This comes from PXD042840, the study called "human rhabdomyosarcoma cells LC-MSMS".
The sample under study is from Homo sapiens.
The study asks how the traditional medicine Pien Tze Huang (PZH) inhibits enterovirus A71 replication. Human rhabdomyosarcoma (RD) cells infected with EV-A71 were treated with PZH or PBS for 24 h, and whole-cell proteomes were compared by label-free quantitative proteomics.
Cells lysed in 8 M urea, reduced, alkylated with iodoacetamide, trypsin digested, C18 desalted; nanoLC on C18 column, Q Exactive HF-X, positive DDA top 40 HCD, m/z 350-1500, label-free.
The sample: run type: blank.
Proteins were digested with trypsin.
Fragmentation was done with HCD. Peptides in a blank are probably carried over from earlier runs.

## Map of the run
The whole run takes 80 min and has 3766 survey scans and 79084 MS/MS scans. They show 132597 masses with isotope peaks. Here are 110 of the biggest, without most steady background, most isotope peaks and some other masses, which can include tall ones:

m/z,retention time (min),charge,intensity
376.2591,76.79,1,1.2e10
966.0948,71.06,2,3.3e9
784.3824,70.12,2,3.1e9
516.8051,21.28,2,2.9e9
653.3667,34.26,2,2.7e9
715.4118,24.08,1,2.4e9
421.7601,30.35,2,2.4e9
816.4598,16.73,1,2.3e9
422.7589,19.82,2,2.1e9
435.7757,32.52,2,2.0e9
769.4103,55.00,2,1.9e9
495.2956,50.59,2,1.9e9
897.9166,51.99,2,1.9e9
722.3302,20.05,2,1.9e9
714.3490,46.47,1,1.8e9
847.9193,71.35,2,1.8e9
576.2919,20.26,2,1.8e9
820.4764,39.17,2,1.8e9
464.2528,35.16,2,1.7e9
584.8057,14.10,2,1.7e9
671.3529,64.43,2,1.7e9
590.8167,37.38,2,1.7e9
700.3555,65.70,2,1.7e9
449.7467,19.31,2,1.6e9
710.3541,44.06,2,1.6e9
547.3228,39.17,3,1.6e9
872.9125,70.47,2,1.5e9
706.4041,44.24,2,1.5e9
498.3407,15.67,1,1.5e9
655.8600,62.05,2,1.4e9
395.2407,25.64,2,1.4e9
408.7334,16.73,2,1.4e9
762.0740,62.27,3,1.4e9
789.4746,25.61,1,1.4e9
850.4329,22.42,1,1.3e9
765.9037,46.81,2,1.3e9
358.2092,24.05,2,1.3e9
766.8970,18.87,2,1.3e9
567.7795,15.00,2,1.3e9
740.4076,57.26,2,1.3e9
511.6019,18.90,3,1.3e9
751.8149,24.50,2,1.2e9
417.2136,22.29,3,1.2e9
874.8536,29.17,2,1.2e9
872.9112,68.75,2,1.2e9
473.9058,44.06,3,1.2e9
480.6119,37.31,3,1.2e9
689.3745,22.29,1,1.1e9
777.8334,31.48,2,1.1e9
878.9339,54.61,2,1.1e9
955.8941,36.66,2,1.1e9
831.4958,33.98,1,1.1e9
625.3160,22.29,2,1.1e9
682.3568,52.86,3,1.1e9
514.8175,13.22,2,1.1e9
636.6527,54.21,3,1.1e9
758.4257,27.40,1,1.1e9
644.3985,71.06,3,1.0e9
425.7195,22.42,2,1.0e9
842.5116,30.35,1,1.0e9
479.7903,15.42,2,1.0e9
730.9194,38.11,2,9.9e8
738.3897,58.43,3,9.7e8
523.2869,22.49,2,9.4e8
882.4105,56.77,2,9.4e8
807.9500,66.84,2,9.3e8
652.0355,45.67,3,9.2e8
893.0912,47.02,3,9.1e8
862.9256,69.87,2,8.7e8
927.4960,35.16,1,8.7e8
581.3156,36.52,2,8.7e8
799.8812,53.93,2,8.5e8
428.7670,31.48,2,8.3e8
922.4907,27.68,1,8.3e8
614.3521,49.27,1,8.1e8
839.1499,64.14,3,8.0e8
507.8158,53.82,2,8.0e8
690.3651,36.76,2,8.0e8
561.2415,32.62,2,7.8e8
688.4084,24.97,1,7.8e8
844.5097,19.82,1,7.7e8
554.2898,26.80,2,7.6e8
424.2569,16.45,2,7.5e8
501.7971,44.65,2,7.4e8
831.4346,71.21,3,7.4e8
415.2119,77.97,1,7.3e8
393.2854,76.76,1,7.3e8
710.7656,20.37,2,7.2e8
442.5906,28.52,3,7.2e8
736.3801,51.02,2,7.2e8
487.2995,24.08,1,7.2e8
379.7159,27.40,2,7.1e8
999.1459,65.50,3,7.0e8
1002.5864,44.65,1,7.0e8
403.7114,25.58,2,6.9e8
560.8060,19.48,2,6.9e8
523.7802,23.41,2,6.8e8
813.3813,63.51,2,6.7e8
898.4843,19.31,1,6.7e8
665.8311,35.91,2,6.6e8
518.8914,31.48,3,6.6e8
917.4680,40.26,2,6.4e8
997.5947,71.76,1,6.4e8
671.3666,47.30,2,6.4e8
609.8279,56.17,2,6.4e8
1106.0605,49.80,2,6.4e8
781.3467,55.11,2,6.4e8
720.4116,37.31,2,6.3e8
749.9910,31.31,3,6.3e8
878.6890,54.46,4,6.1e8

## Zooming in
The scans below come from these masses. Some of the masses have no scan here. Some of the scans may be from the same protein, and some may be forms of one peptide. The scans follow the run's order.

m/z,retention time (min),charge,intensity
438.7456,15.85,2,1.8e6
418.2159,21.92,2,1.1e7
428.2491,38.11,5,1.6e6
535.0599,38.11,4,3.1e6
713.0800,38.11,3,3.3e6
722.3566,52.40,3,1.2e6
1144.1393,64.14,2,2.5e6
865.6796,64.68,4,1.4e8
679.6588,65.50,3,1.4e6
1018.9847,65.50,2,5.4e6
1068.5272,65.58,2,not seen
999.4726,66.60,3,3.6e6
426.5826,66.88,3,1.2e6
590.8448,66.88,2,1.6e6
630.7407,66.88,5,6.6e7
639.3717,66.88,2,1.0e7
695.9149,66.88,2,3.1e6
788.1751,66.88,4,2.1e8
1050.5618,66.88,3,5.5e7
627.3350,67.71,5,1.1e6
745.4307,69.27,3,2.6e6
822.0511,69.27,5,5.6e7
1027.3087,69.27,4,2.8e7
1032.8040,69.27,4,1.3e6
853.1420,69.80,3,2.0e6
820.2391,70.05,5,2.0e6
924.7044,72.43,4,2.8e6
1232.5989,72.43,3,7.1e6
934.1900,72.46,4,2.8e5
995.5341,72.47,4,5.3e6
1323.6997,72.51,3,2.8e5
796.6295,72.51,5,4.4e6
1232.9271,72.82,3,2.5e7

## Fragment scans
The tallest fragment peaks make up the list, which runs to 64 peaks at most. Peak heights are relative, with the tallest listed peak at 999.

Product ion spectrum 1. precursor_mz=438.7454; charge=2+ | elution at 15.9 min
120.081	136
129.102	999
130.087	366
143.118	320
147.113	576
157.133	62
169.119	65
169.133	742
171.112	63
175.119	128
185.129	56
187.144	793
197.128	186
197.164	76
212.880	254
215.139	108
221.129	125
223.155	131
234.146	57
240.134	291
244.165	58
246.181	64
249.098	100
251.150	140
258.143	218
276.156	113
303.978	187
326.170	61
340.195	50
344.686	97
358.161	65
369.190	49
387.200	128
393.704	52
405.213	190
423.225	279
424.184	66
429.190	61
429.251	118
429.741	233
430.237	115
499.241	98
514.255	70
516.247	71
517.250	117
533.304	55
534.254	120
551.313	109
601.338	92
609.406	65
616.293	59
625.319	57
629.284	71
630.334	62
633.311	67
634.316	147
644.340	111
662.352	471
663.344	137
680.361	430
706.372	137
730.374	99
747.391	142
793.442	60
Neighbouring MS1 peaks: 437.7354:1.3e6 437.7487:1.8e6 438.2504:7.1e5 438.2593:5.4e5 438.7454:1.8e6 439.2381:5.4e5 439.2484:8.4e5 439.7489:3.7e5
Assigned peaks:
* 147.113 = y1
* 276.156 = y2
* 423.225 = y3
* 551.313 = y4
* 680.361 = y5
* 793.442 = y6
* 197.128 = b2
* 326.170 = b3
* 601.338 = b5
* 730.374 = b6
* 129.102 = y1-H2O
* 130.087 = y1-NH3
* 258.143 = y2-H2O
* 405.213 = y3-H2O
* 533.304 = y4-H2O
* 662.352 = y5-H2O
* 663.344 = y5-NH3
* 169.133 = a2
* 429.741 = precursor-H2O^2+
* 430.237 = precursor-NH3^2+
* 534.254 = EKFE internal
* 120.081 = Imm-F
Top candidate: T[Dehydrated]IEKFEK, likely, 75%; or TIE[Dehydrated]KFEK, long shot, 10%; or TIEKFE[Dehydrated]K, long shot, 5%
The peaks do not settle the modification site.
From: Elongation factor 1-alpha 1 (EEF1A1, P68104) (or a close relative)

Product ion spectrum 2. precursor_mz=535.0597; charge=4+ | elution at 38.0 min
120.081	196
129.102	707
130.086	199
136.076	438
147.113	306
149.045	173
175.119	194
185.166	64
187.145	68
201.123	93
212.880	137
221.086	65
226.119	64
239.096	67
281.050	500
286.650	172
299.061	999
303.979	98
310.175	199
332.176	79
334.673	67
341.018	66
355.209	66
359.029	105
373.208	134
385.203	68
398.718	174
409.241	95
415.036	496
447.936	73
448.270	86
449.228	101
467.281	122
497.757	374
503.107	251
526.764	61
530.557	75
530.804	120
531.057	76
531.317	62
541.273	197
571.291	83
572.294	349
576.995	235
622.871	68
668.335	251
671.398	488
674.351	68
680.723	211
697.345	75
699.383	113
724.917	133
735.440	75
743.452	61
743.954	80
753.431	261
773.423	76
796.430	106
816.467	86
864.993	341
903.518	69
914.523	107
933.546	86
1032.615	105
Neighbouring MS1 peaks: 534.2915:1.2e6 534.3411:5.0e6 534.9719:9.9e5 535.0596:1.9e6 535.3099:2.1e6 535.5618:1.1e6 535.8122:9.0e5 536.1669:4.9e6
Assigned peaks:
* 147.113 = y1
* 310.175 = y2
* 409.241 = y3
* 622.871 = y10^2+
* 671.398 = y11^2+
* 447.936 = y11^3+
* 735.440 = y12^2+
* 680.723 = y17^3+
* 355.209 = b3
* 668.335 = b6
* 334.673 = b6^2+
* 796.430 = b7
* 398.718 = b7^2+
* 743.452 = b13^2+
* 864.993 = b15^2+
* 576.995 = b15^3+
* 914.523 = b16^2+
* 129.102 = y1-H2O
* 130.086 = y1-NH3
* 530.557 = precursor-H2O^4+
* 530.804 = precursor-NH3^4+
* 136.076 = Imm-Y
* 448.270 = y11^3+ M+1
* 531.057 = precursor-NH3^4+ M+1
* 743.954 = b13^2+ M+1
Top candidate: PTRPTDKPLRLPLQDVYK, near certain, 99%
From: Elongation factor 1-alpha 1 (EEF1A1, P68104) (or a close relative)

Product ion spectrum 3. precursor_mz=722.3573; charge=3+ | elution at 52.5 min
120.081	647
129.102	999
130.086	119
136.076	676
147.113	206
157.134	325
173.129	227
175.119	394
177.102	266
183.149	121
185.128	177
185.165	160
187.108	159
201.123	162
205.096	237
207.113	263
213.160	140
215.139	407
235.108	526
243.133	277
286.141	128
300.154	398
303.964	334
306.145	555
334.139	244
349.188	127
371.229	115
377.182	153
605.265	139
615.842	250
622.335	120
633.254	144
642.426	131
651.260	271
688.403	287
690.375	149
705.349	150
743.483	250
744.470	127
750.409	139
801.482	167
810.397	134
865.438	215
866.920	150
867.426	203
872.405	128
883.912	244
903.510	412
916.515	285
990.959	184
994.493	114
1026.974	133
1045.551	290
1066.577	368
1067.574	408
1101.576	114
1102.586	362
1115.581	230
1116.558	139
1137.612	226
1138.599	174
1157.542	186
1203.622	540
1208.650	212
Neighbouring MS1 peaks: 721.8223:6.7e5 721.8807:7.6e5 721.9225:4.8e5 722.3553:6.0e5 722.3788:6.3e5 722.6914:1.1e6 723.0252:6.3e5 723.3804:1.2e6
Assigned peaks:
* 147.113 = y1
* 810.397 = y13^2+
* 866.920 = y14^2+
* 205.096 = b2
* 334.139 = b3
* 129.102 = y1-H2O
* 130.086 = y1-NH3
* 994.493 = b9-H2O
* 177.102 = a2
* 306.145 = a3
* 120.081 = Imm-F
* 867.426 = y14^2+ M+1
Top candidate: FGEVLIDTHLFKPC[Carbamidomethyl]C[Carbamidomethyl]SNK, very likely, 90%
From: SIN3-HDAC complex-associated factor (SINHCAF, Q9NP50)

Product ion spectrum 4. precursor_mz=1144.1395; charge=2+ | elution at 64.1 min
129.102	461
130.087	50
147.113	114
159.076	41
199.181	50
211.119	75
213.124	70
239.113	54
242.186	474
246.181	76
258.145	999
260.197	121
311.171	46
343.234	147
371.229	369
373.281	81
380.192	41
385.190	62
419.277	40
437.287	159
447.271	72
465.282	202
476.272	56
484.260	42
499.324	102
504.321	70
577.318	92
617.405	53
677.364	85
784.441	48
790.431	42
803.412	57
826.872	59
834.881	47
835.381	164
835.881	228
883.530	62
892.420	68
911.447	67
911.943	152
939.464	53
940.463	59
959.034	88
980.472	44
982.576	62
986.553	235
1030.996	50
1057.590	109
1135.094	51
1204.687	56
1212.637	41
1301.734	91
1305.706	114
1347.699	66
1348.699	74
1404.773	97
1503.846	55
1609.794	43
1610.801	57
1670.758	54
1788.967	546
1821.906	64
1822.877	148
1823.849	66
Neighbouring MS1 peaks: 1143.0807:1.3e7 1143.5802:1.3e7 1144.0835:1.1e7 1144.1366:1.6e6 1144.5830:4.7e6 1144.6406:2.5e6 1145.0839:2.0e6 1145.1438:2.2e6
Assigned peaks:
* 147.113 = y1
* 246.181 = y2
* 476.272 = y4
* 577.318 = y5
* 790.431 = y7
* 986.553 = y9
* 1057.590 = y10
* 1305.706 = y12
* 1404.773 = y13
* 1503.846 = y14
* 1788.967 = y17
* 959.034 = y18^2+
* 159.076 = b2
* 258.145 = b3
* 371.229 = b4
* 499.324 = b5
* 784.441 = b8
* 982.576 = b10
* 1301.734 = b13
* 129.102 = y1-H2O
* 130.087 = y1-NH3
* 343.234 = a4
* 242.186 = LK internal
* 311.171 = PVN internal
* 385.190 = PGMV internal
* 484.260 = PGMVV internal
Top candidate: TGVLKPGMVVTFAPVNVTTEVK, near certain, 99%
From: Elongation factor 1-alpha 1 (EEF1A1, P68104) (or a close relative)

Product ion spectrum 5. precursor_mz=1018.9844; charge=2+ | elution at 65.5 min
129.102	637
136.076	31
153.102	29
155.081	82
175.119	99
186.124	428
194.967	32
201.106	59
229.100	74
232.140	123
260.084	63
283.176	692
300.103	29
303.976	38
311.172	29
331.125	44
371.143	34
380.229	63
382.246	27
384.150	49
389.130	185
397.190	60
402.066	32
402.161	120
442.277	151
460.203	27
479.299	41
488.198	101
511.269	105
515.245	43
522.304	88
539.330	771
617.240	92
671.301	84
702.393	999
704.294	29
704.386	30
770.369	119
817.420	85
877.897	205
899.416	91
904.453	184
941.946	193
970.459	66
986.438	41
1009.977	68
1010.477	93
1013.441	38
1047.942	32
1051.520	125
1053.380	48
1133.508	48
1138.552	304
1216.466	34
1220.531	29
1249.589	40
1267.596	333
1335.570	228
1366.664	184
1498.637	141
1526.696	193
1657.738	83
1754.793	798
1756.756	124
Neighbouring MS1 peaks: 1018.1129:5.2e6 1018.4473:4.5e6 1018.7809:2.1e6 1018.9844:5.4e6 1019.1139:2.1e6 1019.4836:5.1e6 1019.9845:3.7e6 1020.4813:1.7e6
Assigned peaks:
* 175.119 = y1
* 232.140 = y2
* 442.277 = y4
* 539.330 = y5
* 702.393 = y6
* 817.420 = y7
* 904.453 = y8
* 1051.520 = y9
* 1138.552 = y10
* 1267.596 = y11
* 1366.664 = y12
* 1526.696 = y13
* 1657.738 = y14
* 1754.793 = y15
* 877.897 = y15^2+
* 941.946 = y16^2+
* 970.459 = y17^2+
* 155.081 = b2
* 283.176 = b3
* 380.229 = b4
* 511.269 = b5
* 671.301 = b6
* 770.369 = b7
* 899.416 = b8
* 986.438 = b9
* 1133.508 = b10
* 1335.570 = b12
* 1498.637 = b13
* 522.304 = y5-NH3
* 1249.589 = y11-H2O
* 1009.977 = precursor-H2O^2+
* 1010.477 = precursor-NH3^2+
* 186.124 = GK internal
* 201.106 = PM-CO internal
* 229.100 = PM internal
* 389.130 = PMC[Carbamidomethyl] internal
* 488.198 = PMC[Carbamidomethyl]V internal
* 617.240 = PMC[Carbamidomethyl]VE internal
* 136.076 = Imm-Y
Top candidate: PGKPMC[Carbamidomethyl]VESFSDYPPLGR, near certain, 99%
From: Elongation factor 1-alpha 1 (EEF1A1, P68104) (or a close relative)

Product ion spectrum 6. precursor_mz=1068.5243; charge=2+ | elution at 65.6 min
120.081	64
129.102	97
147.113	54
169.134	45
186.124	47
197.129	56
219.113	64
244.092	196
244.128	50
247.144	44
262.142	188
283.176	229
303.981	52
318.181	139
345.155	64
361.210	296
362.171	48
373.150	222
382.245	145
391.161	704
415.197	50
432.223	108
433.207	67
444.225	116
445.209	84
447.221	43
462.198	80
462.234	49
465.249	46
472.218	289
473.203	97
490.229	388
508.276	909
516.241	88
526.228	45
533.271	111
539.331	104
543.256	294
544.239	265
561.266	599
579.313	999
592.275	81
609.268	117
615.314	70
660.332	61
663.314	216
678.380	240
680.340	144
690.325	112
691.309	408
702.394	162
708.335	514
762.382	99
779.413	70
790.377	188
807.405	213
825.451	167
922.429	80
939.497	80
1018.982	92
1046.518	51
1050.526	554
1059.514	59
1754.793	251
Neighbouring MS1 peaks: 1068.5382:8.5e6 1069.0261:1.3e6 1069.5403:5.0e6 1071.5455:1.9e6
Against scan 5, the neutral mass is about 99.08 Da heavier. The peaks in common include scan 5's y5, y6 and y15.
Assigned peaks:
* 539.331 = y5
* 702.394 = y6
* 1754.793 = y15
* 1018.982 = y18^2+
* 197.129 = b2
* 382.245 = b4
* 543.256 = b10^2+
* 561.266 = y10-NH3^2+
* 169.134 = a2
* 1059.514 = precursor-H2O^2+
* 120.081 = Imm-F
Top candidate: VPGKPMC[Carbamidomethyl]VESFSDYPPLGR, toss-up, 60%
From: Elongation factor 1-alpha 1 (EEF1A1, P68104) (or a close relative), if the peptide is right

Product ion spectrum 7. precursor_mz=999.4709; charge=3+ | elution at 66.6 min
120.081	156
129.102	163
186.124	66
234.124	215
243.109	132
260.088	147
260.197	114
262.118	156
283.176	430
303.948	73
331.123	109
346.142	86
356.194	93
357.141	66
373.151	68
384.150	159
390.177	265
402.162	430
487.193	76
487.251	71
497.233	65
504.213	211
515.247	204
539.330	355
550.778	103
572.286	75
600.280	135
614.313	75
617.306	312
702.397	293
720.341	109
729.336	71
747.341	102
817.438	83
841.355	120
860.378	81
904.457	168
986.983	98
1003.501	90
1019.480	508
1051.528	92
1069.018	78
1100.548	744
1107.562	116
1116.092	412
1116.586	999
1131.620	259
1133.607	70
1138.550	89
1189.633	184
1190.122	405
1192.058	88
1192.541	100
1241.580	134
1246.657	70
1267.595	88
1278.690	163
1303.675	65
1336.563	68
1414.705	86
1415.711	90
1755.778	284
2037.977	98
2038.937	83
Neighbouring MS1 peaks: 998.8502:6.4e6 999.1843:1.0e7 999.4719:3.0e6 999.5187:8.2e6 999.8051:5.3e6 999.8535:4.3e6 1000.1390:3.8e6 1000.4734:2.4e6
Assigned peaks: none
Top candidate: not identified

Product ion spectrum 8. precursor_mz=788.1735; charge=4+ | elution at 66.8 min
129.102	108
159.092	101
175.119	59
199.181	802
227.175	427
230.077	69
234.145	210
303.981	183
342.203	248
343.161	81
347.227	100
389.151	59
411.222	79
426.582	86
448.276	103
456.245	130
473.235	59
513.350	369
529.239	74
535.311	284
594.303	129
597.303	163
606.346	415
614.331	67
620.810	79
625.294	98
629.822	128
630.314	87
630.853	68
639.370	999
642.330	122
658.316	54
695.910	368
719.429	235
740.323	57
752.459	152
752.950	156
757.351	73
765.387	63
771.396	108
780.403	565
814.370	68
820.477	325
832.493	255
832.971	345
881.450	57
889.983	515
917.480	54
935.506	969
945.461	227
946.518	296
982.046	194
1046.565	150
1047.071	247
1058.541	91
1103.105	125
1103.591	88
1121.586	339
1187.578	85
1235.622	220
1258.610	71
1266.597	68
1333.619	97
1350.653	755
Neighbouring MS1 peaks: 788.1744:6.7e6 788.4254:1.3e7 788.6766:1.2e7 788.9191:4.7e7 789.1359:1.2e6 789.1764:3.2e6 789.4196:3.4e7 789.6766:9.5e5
Assigned peaks:
* 175.119 = y1
* 513.350 = y4
* 639.370 = y11^2+
* 426.582 = y11^3+
* 695.910 = y12^2+
* 752.459 = y13^2+
* 889.983 = y15^2+
* 946.518 = y16^2+
* 982.046 = y17^2+
* 1046.565 = y18^2+
* 1103.105 = y19^2+
* 945.461 = b10
* 473.235 = b10^2+
* 1058.541 = b11
* 1187.578 = b12
* 594.303 = b12^2+
* 1258.610 = b13
* 629.822 = b13^2+
* 630.853 = y11-NH3^2+
* 814.370 = b9-H2O
* 620.810 = b13-H2O^2+
* 389.151 = LDC[Carbamidomethyl] internal
* 1047.071 = y18^2+ M+1
Top candidate: KDGNASGTTLLEALDC[Carbamidomethyl]ILPPTRPTDKPLR, very likely, 90%
From: Elongation factor 1-alpha 1 (EEF1A1, P68104) (or a close relative)
Another precursor seems to contribute: LLDNWDTLASTLSK, 2+, precursor 788.92. Ions: b2 227.175, y2 234.145, b3 342.203, y3 347.227, y4 448.276, b4 456.245, y5 535.311, y6 606.346, y7 719.429, b6 757.351, y8 820.477, y9 935.506, y10 1121.586, y11 1235.622, y12 1350.653

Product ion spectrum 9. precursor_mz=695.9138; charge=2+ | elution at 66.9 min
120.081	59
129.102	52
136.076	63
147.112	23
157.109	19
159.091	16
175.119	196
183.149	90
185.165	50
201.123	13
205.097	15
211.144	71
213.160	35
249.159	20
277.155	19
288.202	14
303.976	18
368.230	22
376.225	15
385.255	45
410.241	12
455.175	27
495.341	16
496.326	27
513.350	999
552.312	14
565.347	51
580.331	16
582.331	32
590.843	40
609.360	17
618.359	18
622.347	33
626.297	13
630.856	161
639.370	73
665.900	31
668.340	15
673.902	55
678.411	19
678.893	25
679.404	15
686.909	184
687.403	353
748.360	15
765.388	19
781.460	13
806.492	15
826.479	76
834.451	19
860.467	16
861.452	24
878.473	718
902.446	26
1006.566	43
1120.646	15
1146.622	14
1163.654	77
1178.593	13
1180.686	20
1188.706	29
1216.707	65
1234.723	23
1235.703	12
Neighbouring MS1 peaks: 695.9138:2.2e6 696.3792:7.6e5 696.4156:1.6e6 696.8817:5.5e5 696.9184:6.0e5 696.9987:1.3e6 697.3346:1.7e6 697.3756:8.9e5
Against scan 8, the neutral mass is about 1758.85 Da lighter. The two peak together, so the shorter may have broken off the longer in the ion source. The peaks in common include that scan's y1, y4 and y11^2+.
Assigned peaks:
* 175.119 = y1
* 288.202 = y2
* 385.255 = y3
* 513.350 = y4
* 826.479 = y7
* 1180.686 = y10
* 590.843 = y10^2+
* 639.370 = y11^2+
* 211.144 = b2
* 565.347 = b5
* 878.473 = b8
* 1006.566 = b9
* 552.312 = b10^2+
* 1216.707 = b11
* 157.109 = y1-H2O
* 368.230 = y3-NH3
* 495.341 = y4-H2O
* 496.326 = y4-NH3
* 1163.654 = y10-NH3
* 582.331 = y10-NH3^2+
* 630.856 = y11-NH3^2+
* 860.467 = b8-H2O
* 861.452 = b8-NH3
* 183.149 = a2
* 1188.706 = a11
* 686.909 = precursor-H2O^2+
* 687.403 = precursor-NH3^2+
* 668.340 = PTRPTD internal
Top candidate: LPPTRPTDKPLR, near certain, 99%
From: Elongation factor 1-alpha 1 (EEF1A1, P68104) (or a close relative)

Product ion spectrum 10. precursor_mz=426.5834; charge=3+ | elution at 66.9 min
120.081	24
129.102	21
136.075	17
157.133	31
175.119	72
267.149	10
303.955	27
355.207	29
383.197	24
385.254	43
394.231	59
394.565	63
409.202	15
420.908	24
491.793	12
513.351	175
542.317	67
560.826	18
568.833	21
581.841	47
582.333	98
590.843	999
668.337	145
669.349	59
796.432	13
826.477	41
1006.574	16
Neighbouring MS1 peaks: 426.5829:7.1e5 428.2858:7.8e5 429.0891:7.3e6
Compared with scan 9, the neutral mass is about 113.08 Da lighter. The two peak together, so the shorter may have broken off the longer in the ion source. Shared peaks include scan 9's y1, y3, y4, y7 and y10^2+.
Assigned peaks:
* 175.119 = y1
* 385.254 = y3
* 513.351 = y4
* 826.477 = y7
* 491.793 = y8^2+
* 542.317 = y9^2+
* 590.843 = y10^2+
* 394.231 = y10^3+
* 383.197 = b7^2+
* 581.841 = y10-H2O^2+
* 582.333 = y10-NH3^2+
* 420.908 = precursor-NH3^3+
* 355.207 = PTR internal
* 668.337 = PTRPTD internal
* 394.565 = y10^3+ M+1
Top candidate: PPTRPTDKPLR, near certain, 99%
From: Elongation factor 1-alpha 1 (EEF1A1, P68104) (or a close relative)

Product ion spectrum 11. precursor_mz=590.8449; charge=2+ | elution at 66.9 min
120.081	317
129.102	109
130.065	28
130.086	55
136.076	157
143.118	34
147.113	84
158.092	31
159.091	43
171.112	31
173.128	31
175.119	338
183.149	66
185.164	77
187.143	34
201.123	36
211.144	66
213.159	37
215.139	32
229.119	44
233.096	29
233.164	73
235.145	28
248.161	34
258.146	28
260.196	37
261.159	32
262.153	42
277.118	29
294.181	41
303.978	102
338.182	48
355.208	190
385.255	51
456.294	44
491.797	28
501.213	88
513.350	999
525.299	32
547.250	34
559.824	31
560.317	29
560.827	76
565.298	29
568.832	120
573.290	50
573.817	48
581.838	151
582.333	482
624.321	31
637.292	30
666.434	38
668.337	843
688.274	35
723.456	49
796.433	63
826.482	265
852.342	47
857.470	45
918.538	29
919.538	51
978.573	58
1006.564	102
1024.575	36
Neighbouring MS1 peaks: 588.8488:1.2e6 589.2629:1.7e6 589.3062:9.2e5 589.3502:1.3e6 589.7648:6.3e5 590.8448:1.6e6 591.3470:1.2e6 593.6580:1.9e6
Relative to scan 10, this peptide measures about 97.05 Da lighter. The two peak together, so the shorter may have broken off the longer in the ion source. Shared peaks include that scan's y1, y3, y4, y7 and y8^2+.
Assigned peaks:
* 175.119 = y1
* 385.255 = y3
* 513.350 = y4
* 826.482 = y7
* 491.797 = y8^2+
* 355.208 = b3
* 668.337 = b6
* 796.433 = b7
* 1006.564 = b9
* 158.092 = y1-NH3
* 338.182 = b3-NH3
* 171.112 = a2
* 978.573 = a9
* 581.838 = precursor-H2O^2+
* 582.333 = precursor-NH3^2+
* 183.149 = PL-CO internal
* 211.144 = PL internal
Top candidate: PTRPTDKPLR, near certain, 98%
From: Elongation factor 1-alpha 1 (EEF1A1, P68104) (or a close relative)

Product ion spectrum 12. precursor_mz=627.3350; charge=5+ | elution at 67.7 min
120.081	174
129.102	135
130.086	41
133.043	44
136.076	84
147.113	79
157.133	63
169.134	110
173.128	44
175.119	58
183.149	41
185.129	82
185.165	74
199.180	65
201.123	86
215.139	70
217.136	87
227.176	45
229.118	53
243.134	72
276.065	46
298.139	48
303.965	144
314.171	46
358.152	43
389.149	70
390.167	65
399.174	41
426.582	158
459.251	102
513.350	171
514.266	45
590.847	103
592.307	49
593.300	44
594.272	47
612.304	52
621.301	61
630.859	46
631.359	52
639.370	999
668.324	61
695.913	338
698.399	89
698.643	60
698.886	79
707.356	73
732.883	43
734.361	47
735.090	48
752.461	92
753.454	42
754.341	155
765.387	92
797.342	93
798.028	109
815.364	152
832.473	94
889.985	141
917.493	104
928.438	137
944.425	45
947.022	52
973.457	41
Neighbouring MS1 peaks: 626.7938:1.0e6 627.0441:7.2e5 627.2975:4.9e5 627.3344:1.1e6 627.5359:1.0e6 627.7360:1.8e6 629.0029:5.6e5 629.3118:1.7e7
Assigned peaks:
* 175.119 = y1
* 513.350 = y4
* 590.847 = y10^2+
* 639.370 = y11^2+
* 426.582 = y11^3+
* 695.913 = y12^2+
* 752.461 = y13^2+
* 832.473 = y14^2+
* 889.985 = y15^2+
* 631.359 = y16^3+
* 815.364 = b9
* 928.438 = b10
* 621.301 = b13^2+
* 630.859 = y11-NH3^2+
* 797.342 = b9-H2O
* 399.174 = b9-H2O^2+
* 612.304 = b13-H2O^2+
* 157.133 = AL-CO internal
* 185.129 = AL internal
* 199.180 = LL-CO internal
* 201.123 = LD-CO internal
* 215.139 = TL internal
* 227.176 = LL internal
* 229.118 = LD internal
* 243.134 = LE internal
* 276.065 = DC[Carbamidomethyl] internal
* 314.171 = LEA internal
* 389.149 = LDC[Carbamidomethyl] internal
* 133.043 = Imm-C(cam)
Top candidate: KDGN[Ammonia-loss]ASGTTLLEALDC[Carbamidomethyl]ILPPTRPTDKPLR, long shot, 35%
From: Elongation factor 1-alpha 1 (EEF1A1, P68104) (or a close relative), if the peptide is right

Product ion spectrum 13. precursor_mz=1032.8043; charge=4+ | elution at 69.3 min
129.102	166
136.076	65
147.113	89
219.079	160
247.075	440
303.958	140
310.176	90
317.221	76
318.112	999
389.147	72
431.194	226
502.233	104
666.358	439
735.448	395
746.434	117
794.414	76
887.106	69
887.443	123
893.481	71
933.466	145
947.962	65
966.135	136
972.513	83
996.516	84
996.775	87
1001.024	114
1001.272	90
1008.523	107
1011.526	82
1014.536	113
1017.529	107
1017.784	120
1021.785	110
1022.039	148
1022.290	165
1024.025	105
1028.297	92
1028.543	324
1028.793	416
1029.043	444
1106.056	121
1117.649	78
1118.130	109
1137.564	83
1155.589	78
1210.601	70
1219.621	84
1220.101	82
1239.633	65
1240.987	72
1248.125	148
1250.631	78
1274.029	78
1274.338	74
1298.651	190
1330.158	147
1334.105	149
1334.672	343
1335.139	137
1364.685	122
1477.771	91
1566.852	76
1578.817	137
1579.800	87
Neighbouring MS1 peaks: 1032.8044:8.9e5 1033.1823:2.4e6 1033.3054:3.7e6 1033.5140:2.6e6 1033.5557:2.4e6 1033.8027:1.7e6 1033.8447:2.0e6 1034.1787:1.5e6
Assigned peaks:
* 147.113 = y1
* 310.176 = y2
* 735.448 = y12^2+
* 1117.649 = y19^2+
* 947.962 = b18^2+
* 1330.158 = b25^2+
* 887.106 = b25^3+
* 129.102 = y1-H2O
* 1028.297 = precursor-H2O^4+
* 1028.543 = precursor-NH3^4+
* 136.076 = Imm-Y
* 887.443 = b25^3+ M+1
* 1028.793 = precursor-NH3^4+ M+1
* 1029.043 = precursor-NH3^4+ M+2
Top candidate: KDGNASGTTLLEALDC[Carbamidomethyl]ILPPTRPTDKPLRLPLQDVYK, carrying a sodium ion in place of a proton (+21.982 Da) at an undetermined site, toss-up, 40%
From: Elongation factor 1-alpha 1 (EEF1A1, P68104) (or a close relative), if the peptide is right

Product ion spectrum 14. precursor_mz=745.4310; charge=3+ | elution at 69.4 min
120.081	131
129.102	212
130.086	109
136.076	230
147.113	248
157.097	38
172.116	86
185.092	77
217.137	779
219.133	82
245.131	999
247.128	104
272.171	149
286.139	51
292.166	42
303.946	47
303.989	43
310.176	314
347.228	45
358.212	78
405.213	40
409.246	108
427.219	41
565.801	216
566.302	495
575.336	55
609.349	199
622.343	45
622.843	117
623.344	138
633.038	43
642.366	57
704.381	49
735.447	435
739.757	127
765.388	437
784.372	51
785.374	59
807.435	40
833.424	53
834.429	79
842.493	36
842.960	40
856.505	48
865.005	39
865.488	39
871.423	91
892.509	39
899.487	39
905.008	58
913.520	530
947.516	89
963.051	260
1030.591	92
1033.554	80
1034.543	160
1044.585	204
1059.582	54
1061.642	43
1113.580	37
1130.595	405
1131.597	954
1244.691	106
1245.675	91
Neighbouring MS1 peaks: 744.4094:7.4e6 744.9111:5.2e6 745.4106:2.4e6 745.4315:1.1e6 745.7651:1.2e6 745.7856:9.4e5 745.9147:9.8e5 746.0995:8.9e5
Compared with scan 2, the neutral mass is about 97.06 Da heavier. Shared peaks include that scan's y1, y2 and y3. Shifted by that mass, divided by the ion's charge: that scan's b6 to 765.388 (b7 here), b15^2+ to 913.520 (b16^2+ here), b16^2+ to 963.051 (b17^2+ here).
Assigned peaks:
* 147.113 = y1
* 310.176 = y2
* 409.246 = y3
* 765.388 = b7
* 913.520 = b16^2+
* 963.051 = b17^2+
* 1044.585 = b18^2+
* 129.102 = y1-H2O
* 130.086 = y1-NH3
* 292.166 = y2-H2O
* 905.008 = b16-NH3^2+
* 739.757 = precursor-NH3^3+
* 136.076 = Imm-Y
Top candidate: PPTRPTDKPLRLPLQDVYK, very likely, 90%
From: Elongation factor 1-alpha 1 (EEF1A1, P68104) (or a close relative)

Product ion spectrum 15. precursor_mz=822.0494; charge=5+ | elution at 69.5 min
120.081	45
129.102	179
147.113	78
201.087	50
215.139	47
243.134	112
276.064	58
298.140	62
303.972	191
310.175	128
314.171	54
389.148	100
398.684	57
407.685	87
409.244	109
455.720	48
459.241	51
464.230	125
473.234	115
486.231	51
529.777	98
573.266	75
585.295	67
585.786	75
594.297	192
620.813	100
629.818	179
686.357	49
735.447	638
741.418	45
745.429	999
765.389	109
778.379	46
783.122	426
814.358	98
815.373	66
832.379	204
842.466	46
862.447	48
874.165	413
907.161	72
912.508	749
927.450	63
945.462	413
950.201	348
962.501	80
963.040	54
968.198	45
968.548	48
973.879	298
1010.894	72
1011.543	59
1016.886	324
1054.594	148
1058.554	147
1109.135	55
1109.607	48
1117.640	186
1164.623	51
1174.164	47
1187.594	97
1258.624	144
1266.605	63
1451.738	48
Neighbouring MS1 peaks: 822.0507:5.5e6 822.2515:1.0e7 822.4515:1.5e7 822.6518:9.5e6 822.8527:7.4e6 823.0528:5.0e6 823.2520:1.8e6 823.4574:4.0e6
Compared with scan 8, the neutral mass is about 956.55 Da heavier. Shared peaks include scan 8's b10, b10^2+, b11, b12, b12^2+, b13 and b13^2+. Shifted by that mass, divided by the ion's charge: that scan's y11^2+ to 1117.640 (y19^2+ here), y11^3+ to 745.429 (y19^3+ here), y12^2+ to 1174.164 (y20^2+ here).
Assigned peaks:
* 147.113 = y1
* 310.175 = y2
* 409.244 = y3
* 735.447 = y12^2+
* 1117.640 = y19^2+
* 745.429 = y19^3+
* 1174.164 = y20^2+
* 783.122 = y20^3+
* 874.165 = y22^3+
* 912.508 = y23^3+
* 950.201 = y24^3+
* 973.879 = y25^3+
* 1016.886 = y26^3+
* 1054.594 = y27^3+
* 486.231 = b5
* 573.266 = b6
* 832.379 = b9
* 945.462 = b10
* 473.234 = b10^2+
* 1058.554 = b11
* 529.777 = b11^2+
* 1187.594 = b12
* 594.297 = b12^2+
* 1258.624 = b13
* 629.818 = b13^2+
* 686.357 = b14^2+
* 129.102 = y1-H2O
* 1109.135 = y19-NH3^2+
* 814.358 = b9-H2O
* 407.685 = b9-H2O^2+
* 927.450 = b10-H2O
* 464.230 = b10-H2O^2+
* 585.295 = b12-H2O^2+
* 585.786 = b12-NH3^2+
* 620.813 = b13-H2O^2+
* 815.373 = b16-NH3^2+
* 201.087 = EA internal
* 215.139 = TL internal
* 243.134 = LE internal
* 276.064 = DC[Carbamidomethyl] internal
* 314.171 = LEA internal
* 389.148 = LDC[Carbamidomethyl] internal
Top candidate: KDGNASGTTLLEALDC[Carbamidomethyl]ILPPTRPTDKPLRLPLQDVYK, very likely, 90%
From: Elongation factor 1-alpha 1 (EEF1A1, P68104) (or a close relative)

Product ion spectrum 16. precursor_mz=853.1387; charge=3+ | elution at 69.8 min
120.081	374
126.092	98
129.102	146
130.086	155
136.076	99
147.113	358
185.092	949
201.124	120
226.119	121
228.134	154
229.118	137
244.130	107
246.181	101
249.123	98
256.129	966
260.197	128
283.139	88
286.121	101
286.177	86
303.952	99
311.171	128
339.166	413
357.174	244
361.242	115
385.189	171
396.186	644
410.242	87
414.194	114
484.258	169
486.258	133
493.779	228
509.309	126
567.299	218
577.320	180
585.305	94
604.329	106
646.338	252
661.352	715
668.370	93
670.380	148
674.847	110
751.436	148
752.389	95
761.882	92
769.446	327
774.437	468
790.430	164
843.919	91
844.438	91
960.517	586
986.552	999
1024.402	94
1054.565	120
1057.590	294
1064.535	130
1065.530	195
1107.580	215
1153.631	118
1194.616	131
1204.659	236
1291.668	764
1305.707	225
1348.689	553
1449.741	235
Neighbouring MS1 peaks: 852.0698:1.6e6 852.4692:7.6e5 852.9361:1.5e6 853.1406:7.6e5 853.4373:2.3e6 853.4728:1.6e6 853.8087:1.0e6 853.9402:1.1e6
Relative to scan 4, the neutral mass is about 270.13 Da heavier. The peaks in common include that scan's y1, y2, y5, y7, y9, y10 and y12. Shifted by that mass: scan 4's b5 to 769.446 (b7 here), b8 to 1054.565 (b10 here).
Assigned peaks:
* 147.113 = y1
* 246.181 = y2
* 577.320 = y5
* 790.430 = y7
* 986.552 = y9
* 493.779 = y9^2+
* 1057.590 = y10
* 1204.659 = y11
* 1305.707 = y12
* 229.118 = b2
* 486.258 = b5
* 769.446 = b7
* 1054.565 = b10
* 1153.631 = b11
* 129.102 = y1-H2O
* 130.086 = y1-NH3
* 751.436 = b7-H2O
* 668.370 = b13-H2O^2+
* 201.124 = a2
* 286.121 = PGM internal
* 311.171 = PVN internal
* 385.189 = PGMV internal
* 410.242 = PVNV internal
* 484.258 = PGMVV internal
* 585.305 = PGMVVT internal
* 120.081 = Imm-F
* 126.092 = Imm-K(ac)-NH3
Top candidate: VETGVLK[Acetyl]PGMVVTFAPVNVTTEVK, very likely, 90%
From: Elongation factor 1-alpha 1 (EEF1A1, P68104) (or a close relative)

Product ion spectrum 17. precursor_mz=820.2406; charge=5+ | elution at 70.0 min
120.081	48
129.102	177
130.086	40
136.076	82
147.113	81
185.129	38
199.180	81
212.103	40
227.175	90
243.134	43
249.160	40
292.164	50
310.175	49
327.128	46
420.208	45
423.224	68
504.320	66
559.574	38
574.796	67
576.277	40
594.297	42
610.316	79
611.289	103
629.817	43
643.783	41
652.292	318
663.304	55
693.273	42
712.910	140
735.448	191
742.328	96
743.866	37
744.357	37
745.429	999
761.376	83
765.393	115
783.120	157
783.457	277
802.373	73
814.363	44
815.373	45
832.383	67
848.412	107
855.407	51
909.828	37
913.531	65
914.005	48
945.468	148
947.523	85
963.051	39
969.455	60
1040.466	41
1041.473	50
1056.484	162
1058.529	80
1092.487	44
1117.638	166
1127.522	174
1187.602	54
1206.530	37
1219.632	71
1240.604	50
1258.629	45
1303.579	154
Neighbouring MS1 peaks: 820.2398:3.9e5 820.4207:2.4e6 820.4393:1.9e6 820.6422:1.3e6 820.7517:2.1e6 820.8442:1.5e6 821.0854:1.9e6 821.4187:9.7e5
Assigned peaks:
* 147.113 = y1
* 310.175 = y2
* 735.448 = y12^2+
* 1117.638 = y19^2+
* 745.429 = y19^3+
* 783.120 = y20^3+
* 832.383 = b9
* 945.468 = b10
* 1058.529 = b11
* 1187.602 = b12
* 594.297 = b12^2+
* 1258.629 = b13
* 629.817 = b13^2+
* 743.866 = b15^2+
* 129.102 = y1-H2O
* 130.086 = y1-NH3
* 292.164 = y2-H2O
* 423.224 = y7-NH3^2+
* 814.363 = b9-H2O
* 1240.604 = b13-H2O
* 185.129 = AL internal
* 199.180 = LL-CO internal
* 227.175 = LL internal
* 243.134 = LE internal
* 136.076 = Imm-Y
* 783.457 = y20^3+ M+1
* 815.373 = b9-H2O M+1
Top candidate: KDGNASGTTLLEALDC[Trioxidation]ILPPTRPTDKPLRLPLQDVYK, long shot, 35%
From: Elongation factor 1-alpha 1 (EEF1A1, P68104) (or a close relative), if the peptide is right

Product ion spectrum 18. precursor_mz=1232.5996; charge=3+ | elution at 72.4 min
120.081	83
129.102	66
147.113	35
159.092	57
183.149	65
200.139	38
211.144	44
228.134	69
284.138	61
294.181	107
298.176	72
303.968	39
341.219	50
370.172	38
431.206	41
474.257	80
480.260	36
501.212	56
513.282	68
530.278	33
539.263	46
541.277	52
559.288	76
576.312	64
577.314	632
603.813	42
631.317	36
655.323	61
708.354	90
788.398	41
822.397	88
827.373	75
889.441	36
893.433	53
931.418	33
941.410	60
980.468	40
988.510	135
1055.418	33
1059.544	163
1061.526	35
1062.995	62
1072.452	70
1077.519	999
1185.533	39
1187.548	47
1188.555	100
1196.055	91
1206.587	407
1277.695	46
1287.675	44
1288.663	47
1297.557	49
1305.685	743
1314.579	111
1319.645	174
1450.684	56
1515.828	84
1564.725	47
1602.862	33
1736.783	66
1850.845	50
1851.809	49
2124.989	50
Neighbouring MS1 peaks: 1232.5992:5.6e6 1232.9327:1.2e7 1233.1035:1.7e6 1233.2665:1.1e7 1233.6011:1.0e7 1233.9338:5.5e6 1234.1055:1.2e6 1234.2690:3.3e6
Assigned peaks:
* 147.113 = y1
* 294.181 = y2
* 480.260 = y3
* 577.314 = y4
* 708.354 = y5
* 822.397 = y6
* 893.433 = y7
* 980.468 = y8
* 1077.519 = y9
* 539.263 = y9^2+
* 1319.645 = y11
* 1450.684 = y12
* 1564.725 = y13
* 1736.783 = y15
* 1196.055 = y21^2+
* 576.312 = b5
* 788.398 = b7
* 889.441 = b8
* 988.510 = b9
* 1059.544 = b10
* 530.278 = b10^2+
* 603.813 = b11^2+
* 1305.685 = b12
* 1515.828 = b14
* 1602.862 = b15
* 129.102 = y1-H2O
* 1188.555 = y10-H2O
* 559.288 = b5-NH3
* 1287.675 = b12-H2O
* 1288.663 = b12-NH3
* 1277.695 = a12
* 183.149 = PI-CO internal
* 211.144 = PI internal
* 284.138 = PW internal
* 298.176 = PIS internal
* 370.172 = PSAN internal
* 431.206 = PWF internal
* 501.212 = PSANM internal
* 541.277 = PISGW internal
* 655.323 = PISGWN internal
* 120.081 = Imm-F
* 159.092 = Imm-W
Top candidate: KIGYNPDTVAFVPISGWNGDNMLEPSANMPWFK, near certain, 99%
From: Elongation factor 1-alpha 1 (EEF1A1, P68104) (or a close relative)

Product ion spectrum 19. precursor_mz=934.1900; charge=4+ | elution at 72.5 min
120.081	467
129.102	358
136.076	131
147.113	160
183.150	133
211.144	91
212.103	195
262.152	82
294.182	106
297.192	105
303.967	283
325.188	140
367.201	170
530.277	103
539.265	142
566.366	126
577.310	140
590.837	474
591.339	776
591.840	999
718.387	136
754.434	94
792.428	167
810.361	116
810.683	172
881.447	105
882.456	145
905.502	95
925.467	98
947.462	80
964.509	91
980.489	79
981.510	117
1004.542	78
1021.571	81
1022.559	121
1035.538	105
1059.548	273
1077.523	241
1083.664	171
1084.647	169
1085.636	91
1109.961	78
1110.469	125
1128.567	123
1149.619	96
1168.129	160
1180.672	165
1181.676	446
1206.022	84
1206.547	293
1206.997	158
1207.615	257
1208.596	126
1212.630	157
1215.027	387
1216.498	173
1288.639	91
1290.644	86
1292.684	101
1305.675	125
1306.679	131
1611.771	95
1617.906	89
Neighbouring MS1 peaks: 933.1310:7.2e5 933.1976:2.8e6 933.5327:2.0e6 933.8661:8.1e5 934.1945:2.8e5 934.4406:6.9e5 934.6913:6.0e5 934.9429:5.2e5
Assigned peaks:
* 147.113 = y1
* 294.182 = y2
* 577.310 = y4
* 1077.523 = y9
* 539.265 = y9^2+
* 1206.547 = y10
* 1109.961 = y19^2+
* 1215.027 = y21^2+
* 1059.548 = b10
* 530.277 = b10^2+
* 1305.675 = b12
* 980.489 = b18^2+
* 129.102 = y1-H2O
* 1206.022 = y21-H2O^2+
* 1288.639 = b12-NH3
* 120.081 = Imm-F
* 136.076 = Imm-Y
* 1110.469 = y19^2+ M+1
* 1306.679 = b12 M+1
Top candidate: KIGYNPDTVAFVPISGWNGDNMLEPSANMPWFK + a potassium ion in place of a proton (+37.956 Da) (site open), toss-up, 40%
From: Elongation factor 1-alpha 1 (EEF1A1, P68104) (or a close relative), if the peptide is right

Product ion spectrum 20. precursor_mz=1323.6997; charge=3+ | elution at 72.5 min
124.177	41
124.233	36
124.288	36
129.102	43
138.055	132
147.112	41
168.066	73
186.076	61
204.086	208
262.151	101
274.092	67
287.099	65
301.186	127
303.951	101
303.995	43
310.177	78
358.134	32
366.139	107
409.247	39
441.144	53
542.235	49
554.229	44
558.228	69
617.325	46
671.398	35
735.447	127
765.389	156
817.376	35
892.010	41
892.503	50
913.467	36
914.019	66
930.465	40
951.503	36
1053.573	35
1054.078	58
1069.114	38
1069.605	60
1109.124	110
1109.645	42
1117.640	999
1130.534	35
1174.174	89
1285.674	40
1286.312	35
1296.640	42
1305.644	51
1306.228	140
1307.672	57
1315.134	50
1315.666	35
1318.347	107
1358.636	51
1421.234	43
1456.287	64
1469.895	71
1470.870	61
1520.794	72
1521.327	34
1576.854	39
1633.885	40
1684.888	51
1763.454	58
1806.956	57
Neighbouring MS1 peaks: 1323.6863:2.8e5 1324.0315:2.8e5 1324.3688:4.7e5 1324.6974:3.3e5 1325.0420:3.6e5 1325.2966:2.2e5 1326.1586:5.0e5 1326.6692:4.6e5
Assigned peaks:
* 147.112 = y1
* 310.177 = y2
* 409.247 = y3
* 671.398 = y11^2+
* 1469.895 = y12
* 735.447 = y12^2+
* 892.010 = y15^2+
* 1069.114 = y18^2+
* 1117.640 = y19^2+
* 1174.174 = y20^2+
* 1306.228 = y22^2+
* 1576.854 = y27^2+
* 287.099 = b3
* 358.134 = b4
* 817.376 = b9
* 930.465 = b10
* 1130.534 = b12
* 1358.636 = b14
* 129.102 = y1-H2O
* 1109.124 = y19-NH3^2+
* 1305.644 = b25-H2O^2+
Top candidate: DGNASGTTLLEALDC[Trioxidation]ILPPTRPTDKPLRLPLQDVYK, toss-up, 40%
From: Elongation factor 1-alpha 1 (EEF1A1, P68104) (or a close relative), if the peptide is right

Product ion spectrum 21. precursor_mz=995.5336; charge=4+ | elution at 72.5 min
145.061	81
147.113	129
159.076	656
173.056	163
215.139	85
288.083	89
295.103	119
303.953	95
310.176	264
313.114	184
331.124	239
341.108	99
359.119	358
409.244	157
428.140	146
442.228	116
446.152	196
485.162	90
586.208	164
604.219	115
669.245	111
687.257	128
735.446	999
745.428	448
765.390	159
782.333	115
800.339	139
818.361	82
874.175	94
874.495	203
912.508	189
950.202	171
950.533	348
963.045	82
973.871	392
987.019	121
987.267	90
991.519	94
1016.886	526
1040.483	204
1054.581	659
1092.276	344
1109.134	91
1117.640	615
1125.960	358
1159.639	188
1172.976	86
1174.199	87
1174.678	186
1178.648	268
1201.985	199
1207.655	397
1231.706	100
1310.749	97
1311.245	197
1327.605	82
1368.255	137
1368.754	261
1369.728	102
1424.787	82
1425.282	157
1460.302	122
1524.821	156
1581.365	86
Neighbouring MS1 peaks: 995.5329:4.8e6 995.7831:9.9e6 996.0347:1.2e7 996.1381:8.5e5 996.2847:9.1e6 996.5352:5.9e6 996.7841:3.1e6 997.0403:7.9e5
Relative to scan 15, this peptide measures about 127.11 Da lighter. Recurring here: that scan's y19^2+, y19^3+, y22^3+, y23^3+, y24^3+, y25^3+, y26^3+ and y27^3+. Shifted by that mass: that scan's b5 to 359.119 (b4 here), b6 to 446.152 (b5 here), b10 to 818.361 (b9 here).
Assigned peaks:
* 147.113 = y1
* 310.176 = y2
* 409.244 = y3
* 735.446 = y12^2+
* 1117.640 = y19^2+
* 745.428 = y19^3+
* 1174.199 = y20^2+
* 1310.749 = y22^2+
* 874.175 = y22^3+
* 1368.255 = y23^2+
* 912.508 = y23^3+
* 1424.787 = y24^2+
* 950.202 = y24^3+
* 1460.302 = y25^2+
* 973.871 = y25^3+
* 1524.821 = y26^2+
* 1016.886 = y26^3+
* 1581.365 = y27^2+
* 1054.581 = y27^3+
* 1092.276 = y28^3+
* 1125.960 = y29^3+
* 1159.639 = y30^3+
* 1178.648 = y31^3+
* 1207.655 = y32^3+
* 173.056 = b2
* 288.083 = b3
* 359.119 = b4
* 446.152 = b5
* 604.219 = b7
* 818.361 = b9
* 1109.134 = y19-NH3^2+
* 341.108 = b4-H2O
* 428.140 = b5-H2O
* 485.162 = b6-H2O
* 586.208 = b7-H2O
* 687.257 = b8-H2O
* 800.339 = b9-H2O
* 145.061 = a2
* 331.124 = a4
* 159.076 = AS internal
* 215.139 = TL internal
* 442.228 = PTDK internal
* 950.533 = y24^3+ M+1
* 1311.245 = y22^2+ M+1
* 1368.754 = y23^2+ M+1
* 1425.282 = y24^2+ M+1
Top candidate: DGN[Deamidated]ASGTTLLEALDC[Carbamidomethyl]ILPPTRPTDKPLRLPLQDVYK, near certain, 98%
From: Elongation factor 1-alpha 1 (EEF1A1, P68104) (or a close relative)

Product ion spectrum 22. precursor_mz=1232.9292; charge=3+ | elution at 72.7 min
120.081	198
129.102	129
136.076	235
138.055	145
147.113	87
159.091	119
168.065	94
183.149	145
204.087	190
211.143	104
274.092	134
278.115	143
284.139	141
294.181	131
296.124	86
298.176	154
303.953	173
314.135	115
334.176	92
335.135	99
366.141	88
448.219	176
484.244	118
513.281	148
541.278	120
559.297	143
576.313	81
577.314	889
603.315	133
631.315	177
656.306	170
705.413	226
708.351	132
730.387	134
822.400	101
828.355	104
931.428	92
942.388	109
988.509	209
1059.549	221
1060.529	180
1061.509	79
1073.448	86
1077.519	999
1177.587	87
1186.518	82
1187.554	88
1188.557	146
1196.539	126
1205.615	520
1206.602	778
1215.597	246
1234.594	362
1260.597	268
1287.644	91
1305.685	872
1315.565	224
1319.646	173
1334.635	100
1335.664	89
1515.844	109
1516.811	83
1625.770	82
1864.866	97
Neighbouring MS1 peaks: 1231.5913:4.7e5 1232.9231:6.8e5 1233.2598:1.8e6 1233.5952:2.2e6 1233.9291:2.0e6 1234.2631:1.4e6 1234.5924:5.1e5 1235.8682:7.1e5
Against scan 18, this peptide measures about 0.99 Da heavier. Recurring here: that scan's b12, y1, y2, y4, y5, y6, y9 and y11. Shifted by that mass, divided by the ion's charge: scan 18's y21^2+ to 1196.539.
Assigned peaks:
* 147.113 = y1
* 294.181 = y2
* 577.314 = y4
* 708.351 = y5
* 822.400 = y6
* 1077.519 = y9
* 1319.646 = y11
* 1196.539 = y21^2+
* 576.313 = b5
* 988.509 = b9
* 1059.549 = b10
* 1305.685 = b12
* 129.102 = y1-H2O
* 1188.557 = y10-H2O
* 183.149 = PI-CO internal
* 211.143 = PI internal
* 278.115 = YN internal
* 284.139 = PW internal
* 296.124 = PDT-H2O internal
* 298.176 = PIS internal
* 314.135 = PDT internal
* 334.176 = IGY internal
* 335.135 = GYN internal
* 448.219 = IGYN internal
* 541.278 = PISGW internal
* 656.306 = PISGWN[Deamidated] internal
* 120.081 = Imm-F
* 136.076 = Imm-Y
* 159.091 = Imm-W
Top candidate: KIGYNPDTVAFVPISGWN[Deamidated]GDNMLEPSANMPWFK, likely, 70%; or KIGYNPDTVAFVPISGWNGDN[Deamidated]MLEPSANMPWFK, long shot, 10%
The peaks do not settle the modification site.
From: Elongation factor 1-alpha 1 (EEF1A1, P68104) (or a close relative)

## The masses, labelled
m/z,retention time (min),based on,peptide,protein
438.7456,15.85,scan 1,T[Dehydrated]IEKFEK (site uncertain),EEF1A1 (or a close relative)
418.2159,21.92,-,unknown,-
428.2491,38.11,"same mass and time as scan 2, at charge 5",PTRPTDKPLRLPLQDVYK,EEF1A1 (or a close relative)
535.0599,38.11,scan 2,PTRPTDKPLRLPLQDVYK,EEF1A1 (or a close relative)
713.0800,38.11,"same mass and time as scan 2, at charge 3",PTRPTDKPLRLPLQDVYK,EEF1A1 (or a close relative)
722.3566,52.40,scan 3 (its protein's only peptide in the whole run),FGEVLIDTHLFKPC[Carbamidomethyl]C[Carbamidomethyl]SNK,SINHCAF (rests on one peptide)
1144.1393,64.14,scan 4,TGVLKPGMVVTFAPVNVTTEVK,EEF1A1 (or a close relative)
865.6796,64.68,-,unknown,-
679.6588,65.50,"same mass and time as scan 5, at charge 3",PGKPMC[Carbamidomethyl]VESFSDYPPLGR,EEF1A1 (or a close relative)
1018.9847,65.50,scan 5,PGKPMC[Carbamidomethyl]VESFSDYPPLGR,EEF1A1 (or a close relative)
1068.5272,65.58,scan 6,VPGKPMC[Carbamidomethyl]VESFSDYPPLGR (uncertain),"EEF1A1 (or a close relative), if the peptide is right"
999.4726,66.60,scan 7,unknown,-
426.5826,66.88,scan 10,PPTRPTDKPLR,EEF1A1 (or a close relative)
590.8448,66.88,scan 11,PTRPTDKPLR,EEF1A1 (or a close relative)
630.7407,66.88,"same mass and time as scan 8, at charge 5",KDGNASGTTLLEALDC[Carbamidomethyl]ILPPTRPTDKPLR,EEF1A1 (or a close relative)
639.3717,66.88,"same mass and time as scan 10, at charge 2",PPTRPTDKPLR,EEF1A1 (or a close relative)
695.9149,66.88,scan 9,LPPTRPTDKPLR,EEF1A1 (or a close relative)
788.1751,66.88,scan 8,KDGNASGTTLLEALDC[Carbamidomethyl]ILPPTRPTDKPLR,EEF1A1 (or a close relative)
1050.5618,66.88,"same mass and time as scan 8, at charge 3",KDGNASGTTLLEALDC[Carbamidomethyl]ILPPTRPTDKPLR,EEF1A1 (or a close relative)
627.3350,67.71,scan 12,KDGN[Ammonia-loss]ASGTTLLEALDC[Carbamidomethyl]ILPPTRPTDKPLR (only a guess),"EEF1A1 (or a close relative), if the peptide is right"
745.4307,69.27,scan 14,PPTRPTDKPLRLPLQDVYK,EEF1A1 (or a close relative)
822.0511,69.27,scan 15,KDGNASGTTLLEALDC[Carbamidomethyl]ILPPTRPTDKPLRLPLQDVYK,EEF1A1 (or a close relative)
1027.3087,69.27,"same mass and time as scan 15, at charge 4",KDGNASGTTLLEALDC[Carbamidomethyl]ILPPTRPTDKPLRLPLQDVYK,EEF1A1 (or a close relative)
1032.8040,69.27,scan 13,"KDGNASGTTLLEALDC[Carbamidomethyl]ILPPTRPTDKPLRLPLQDVYK and a sodium ion in place of a proton (+21.982 Da), position not fixed by the fragments (only a guess)","EEF1A1 (or a close relative), if the peptide is right"
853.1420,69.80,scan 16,VETGVLK[Acetyl]PGMVVTFAPVNVTTEVK,EEF1A1 (or a close relative)
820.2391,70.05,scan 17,KDGNASGTTLLEALDC[Trioxidation]ILPPTRPTDKPLRLPLQDVYK (only a guess),"EEF1A1 (or a close relative), if the peptide is right"
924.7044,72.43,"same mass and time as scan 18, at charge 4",KIGYNPDTVAFVPISGWNGDNMLEPSANMPWFK,EEF1A1 (or a close relative)
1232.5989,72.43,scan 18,KIGYNPDTVAFVPISGWNGDNMLEPSANMPWFK,EEF1A1 (or a close relative)
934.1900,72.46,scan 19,"KIGYNPDTVAFVPISGWNGDNMLEPSANMPWFK, carrying a potassium ion in place of a proton (+37.956 Da) at an undetermined site (only a guess)","EEF1A1 (or a close relative), if the peptide is right"
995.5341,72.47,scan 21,DGN[Deamidated]ASGTTLLEALDC[Carbamidomethyl]ILPPTRPTDKPLRLPLQDVYK,EEF1A1 (or a close relative)
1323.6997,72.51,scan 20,DGNASGTTLLEALDC[Trioxidation]ILPPTRPTDKPLRLPLQDVYK (only a guess),"EEF1A1 (or a close relative), if the peptide is right"
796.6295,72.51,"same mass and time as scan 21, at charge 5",DGN[Deamidated]ASGTTLLEALDC[Carbamidomethyl]ILPPTRPTDKPLRLPLQDVYK,EEF1A1 (or a close relative)
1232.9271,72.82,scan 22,KIGYNPDTVAFVPISGWN[Deamidated]GDNMLEPSANMPWFK (site uncertain),EEF1A1 (or a close relative)

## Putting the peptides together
- Scans 1, 2, 4, 5, 8, 9, 10, 11, 14, 15, 16, 18, 21 and 22: 13 peptides of Elongation factor 1-alpha 1 (EEF1A1, P68104). These scans cover residues 38-44, 180-212, 219-255, 267-290 and 406-423 of its 462 residues. Each could also come from a close relative. Scans 6, 12, 13, 17, 19 and 20 may belong here too.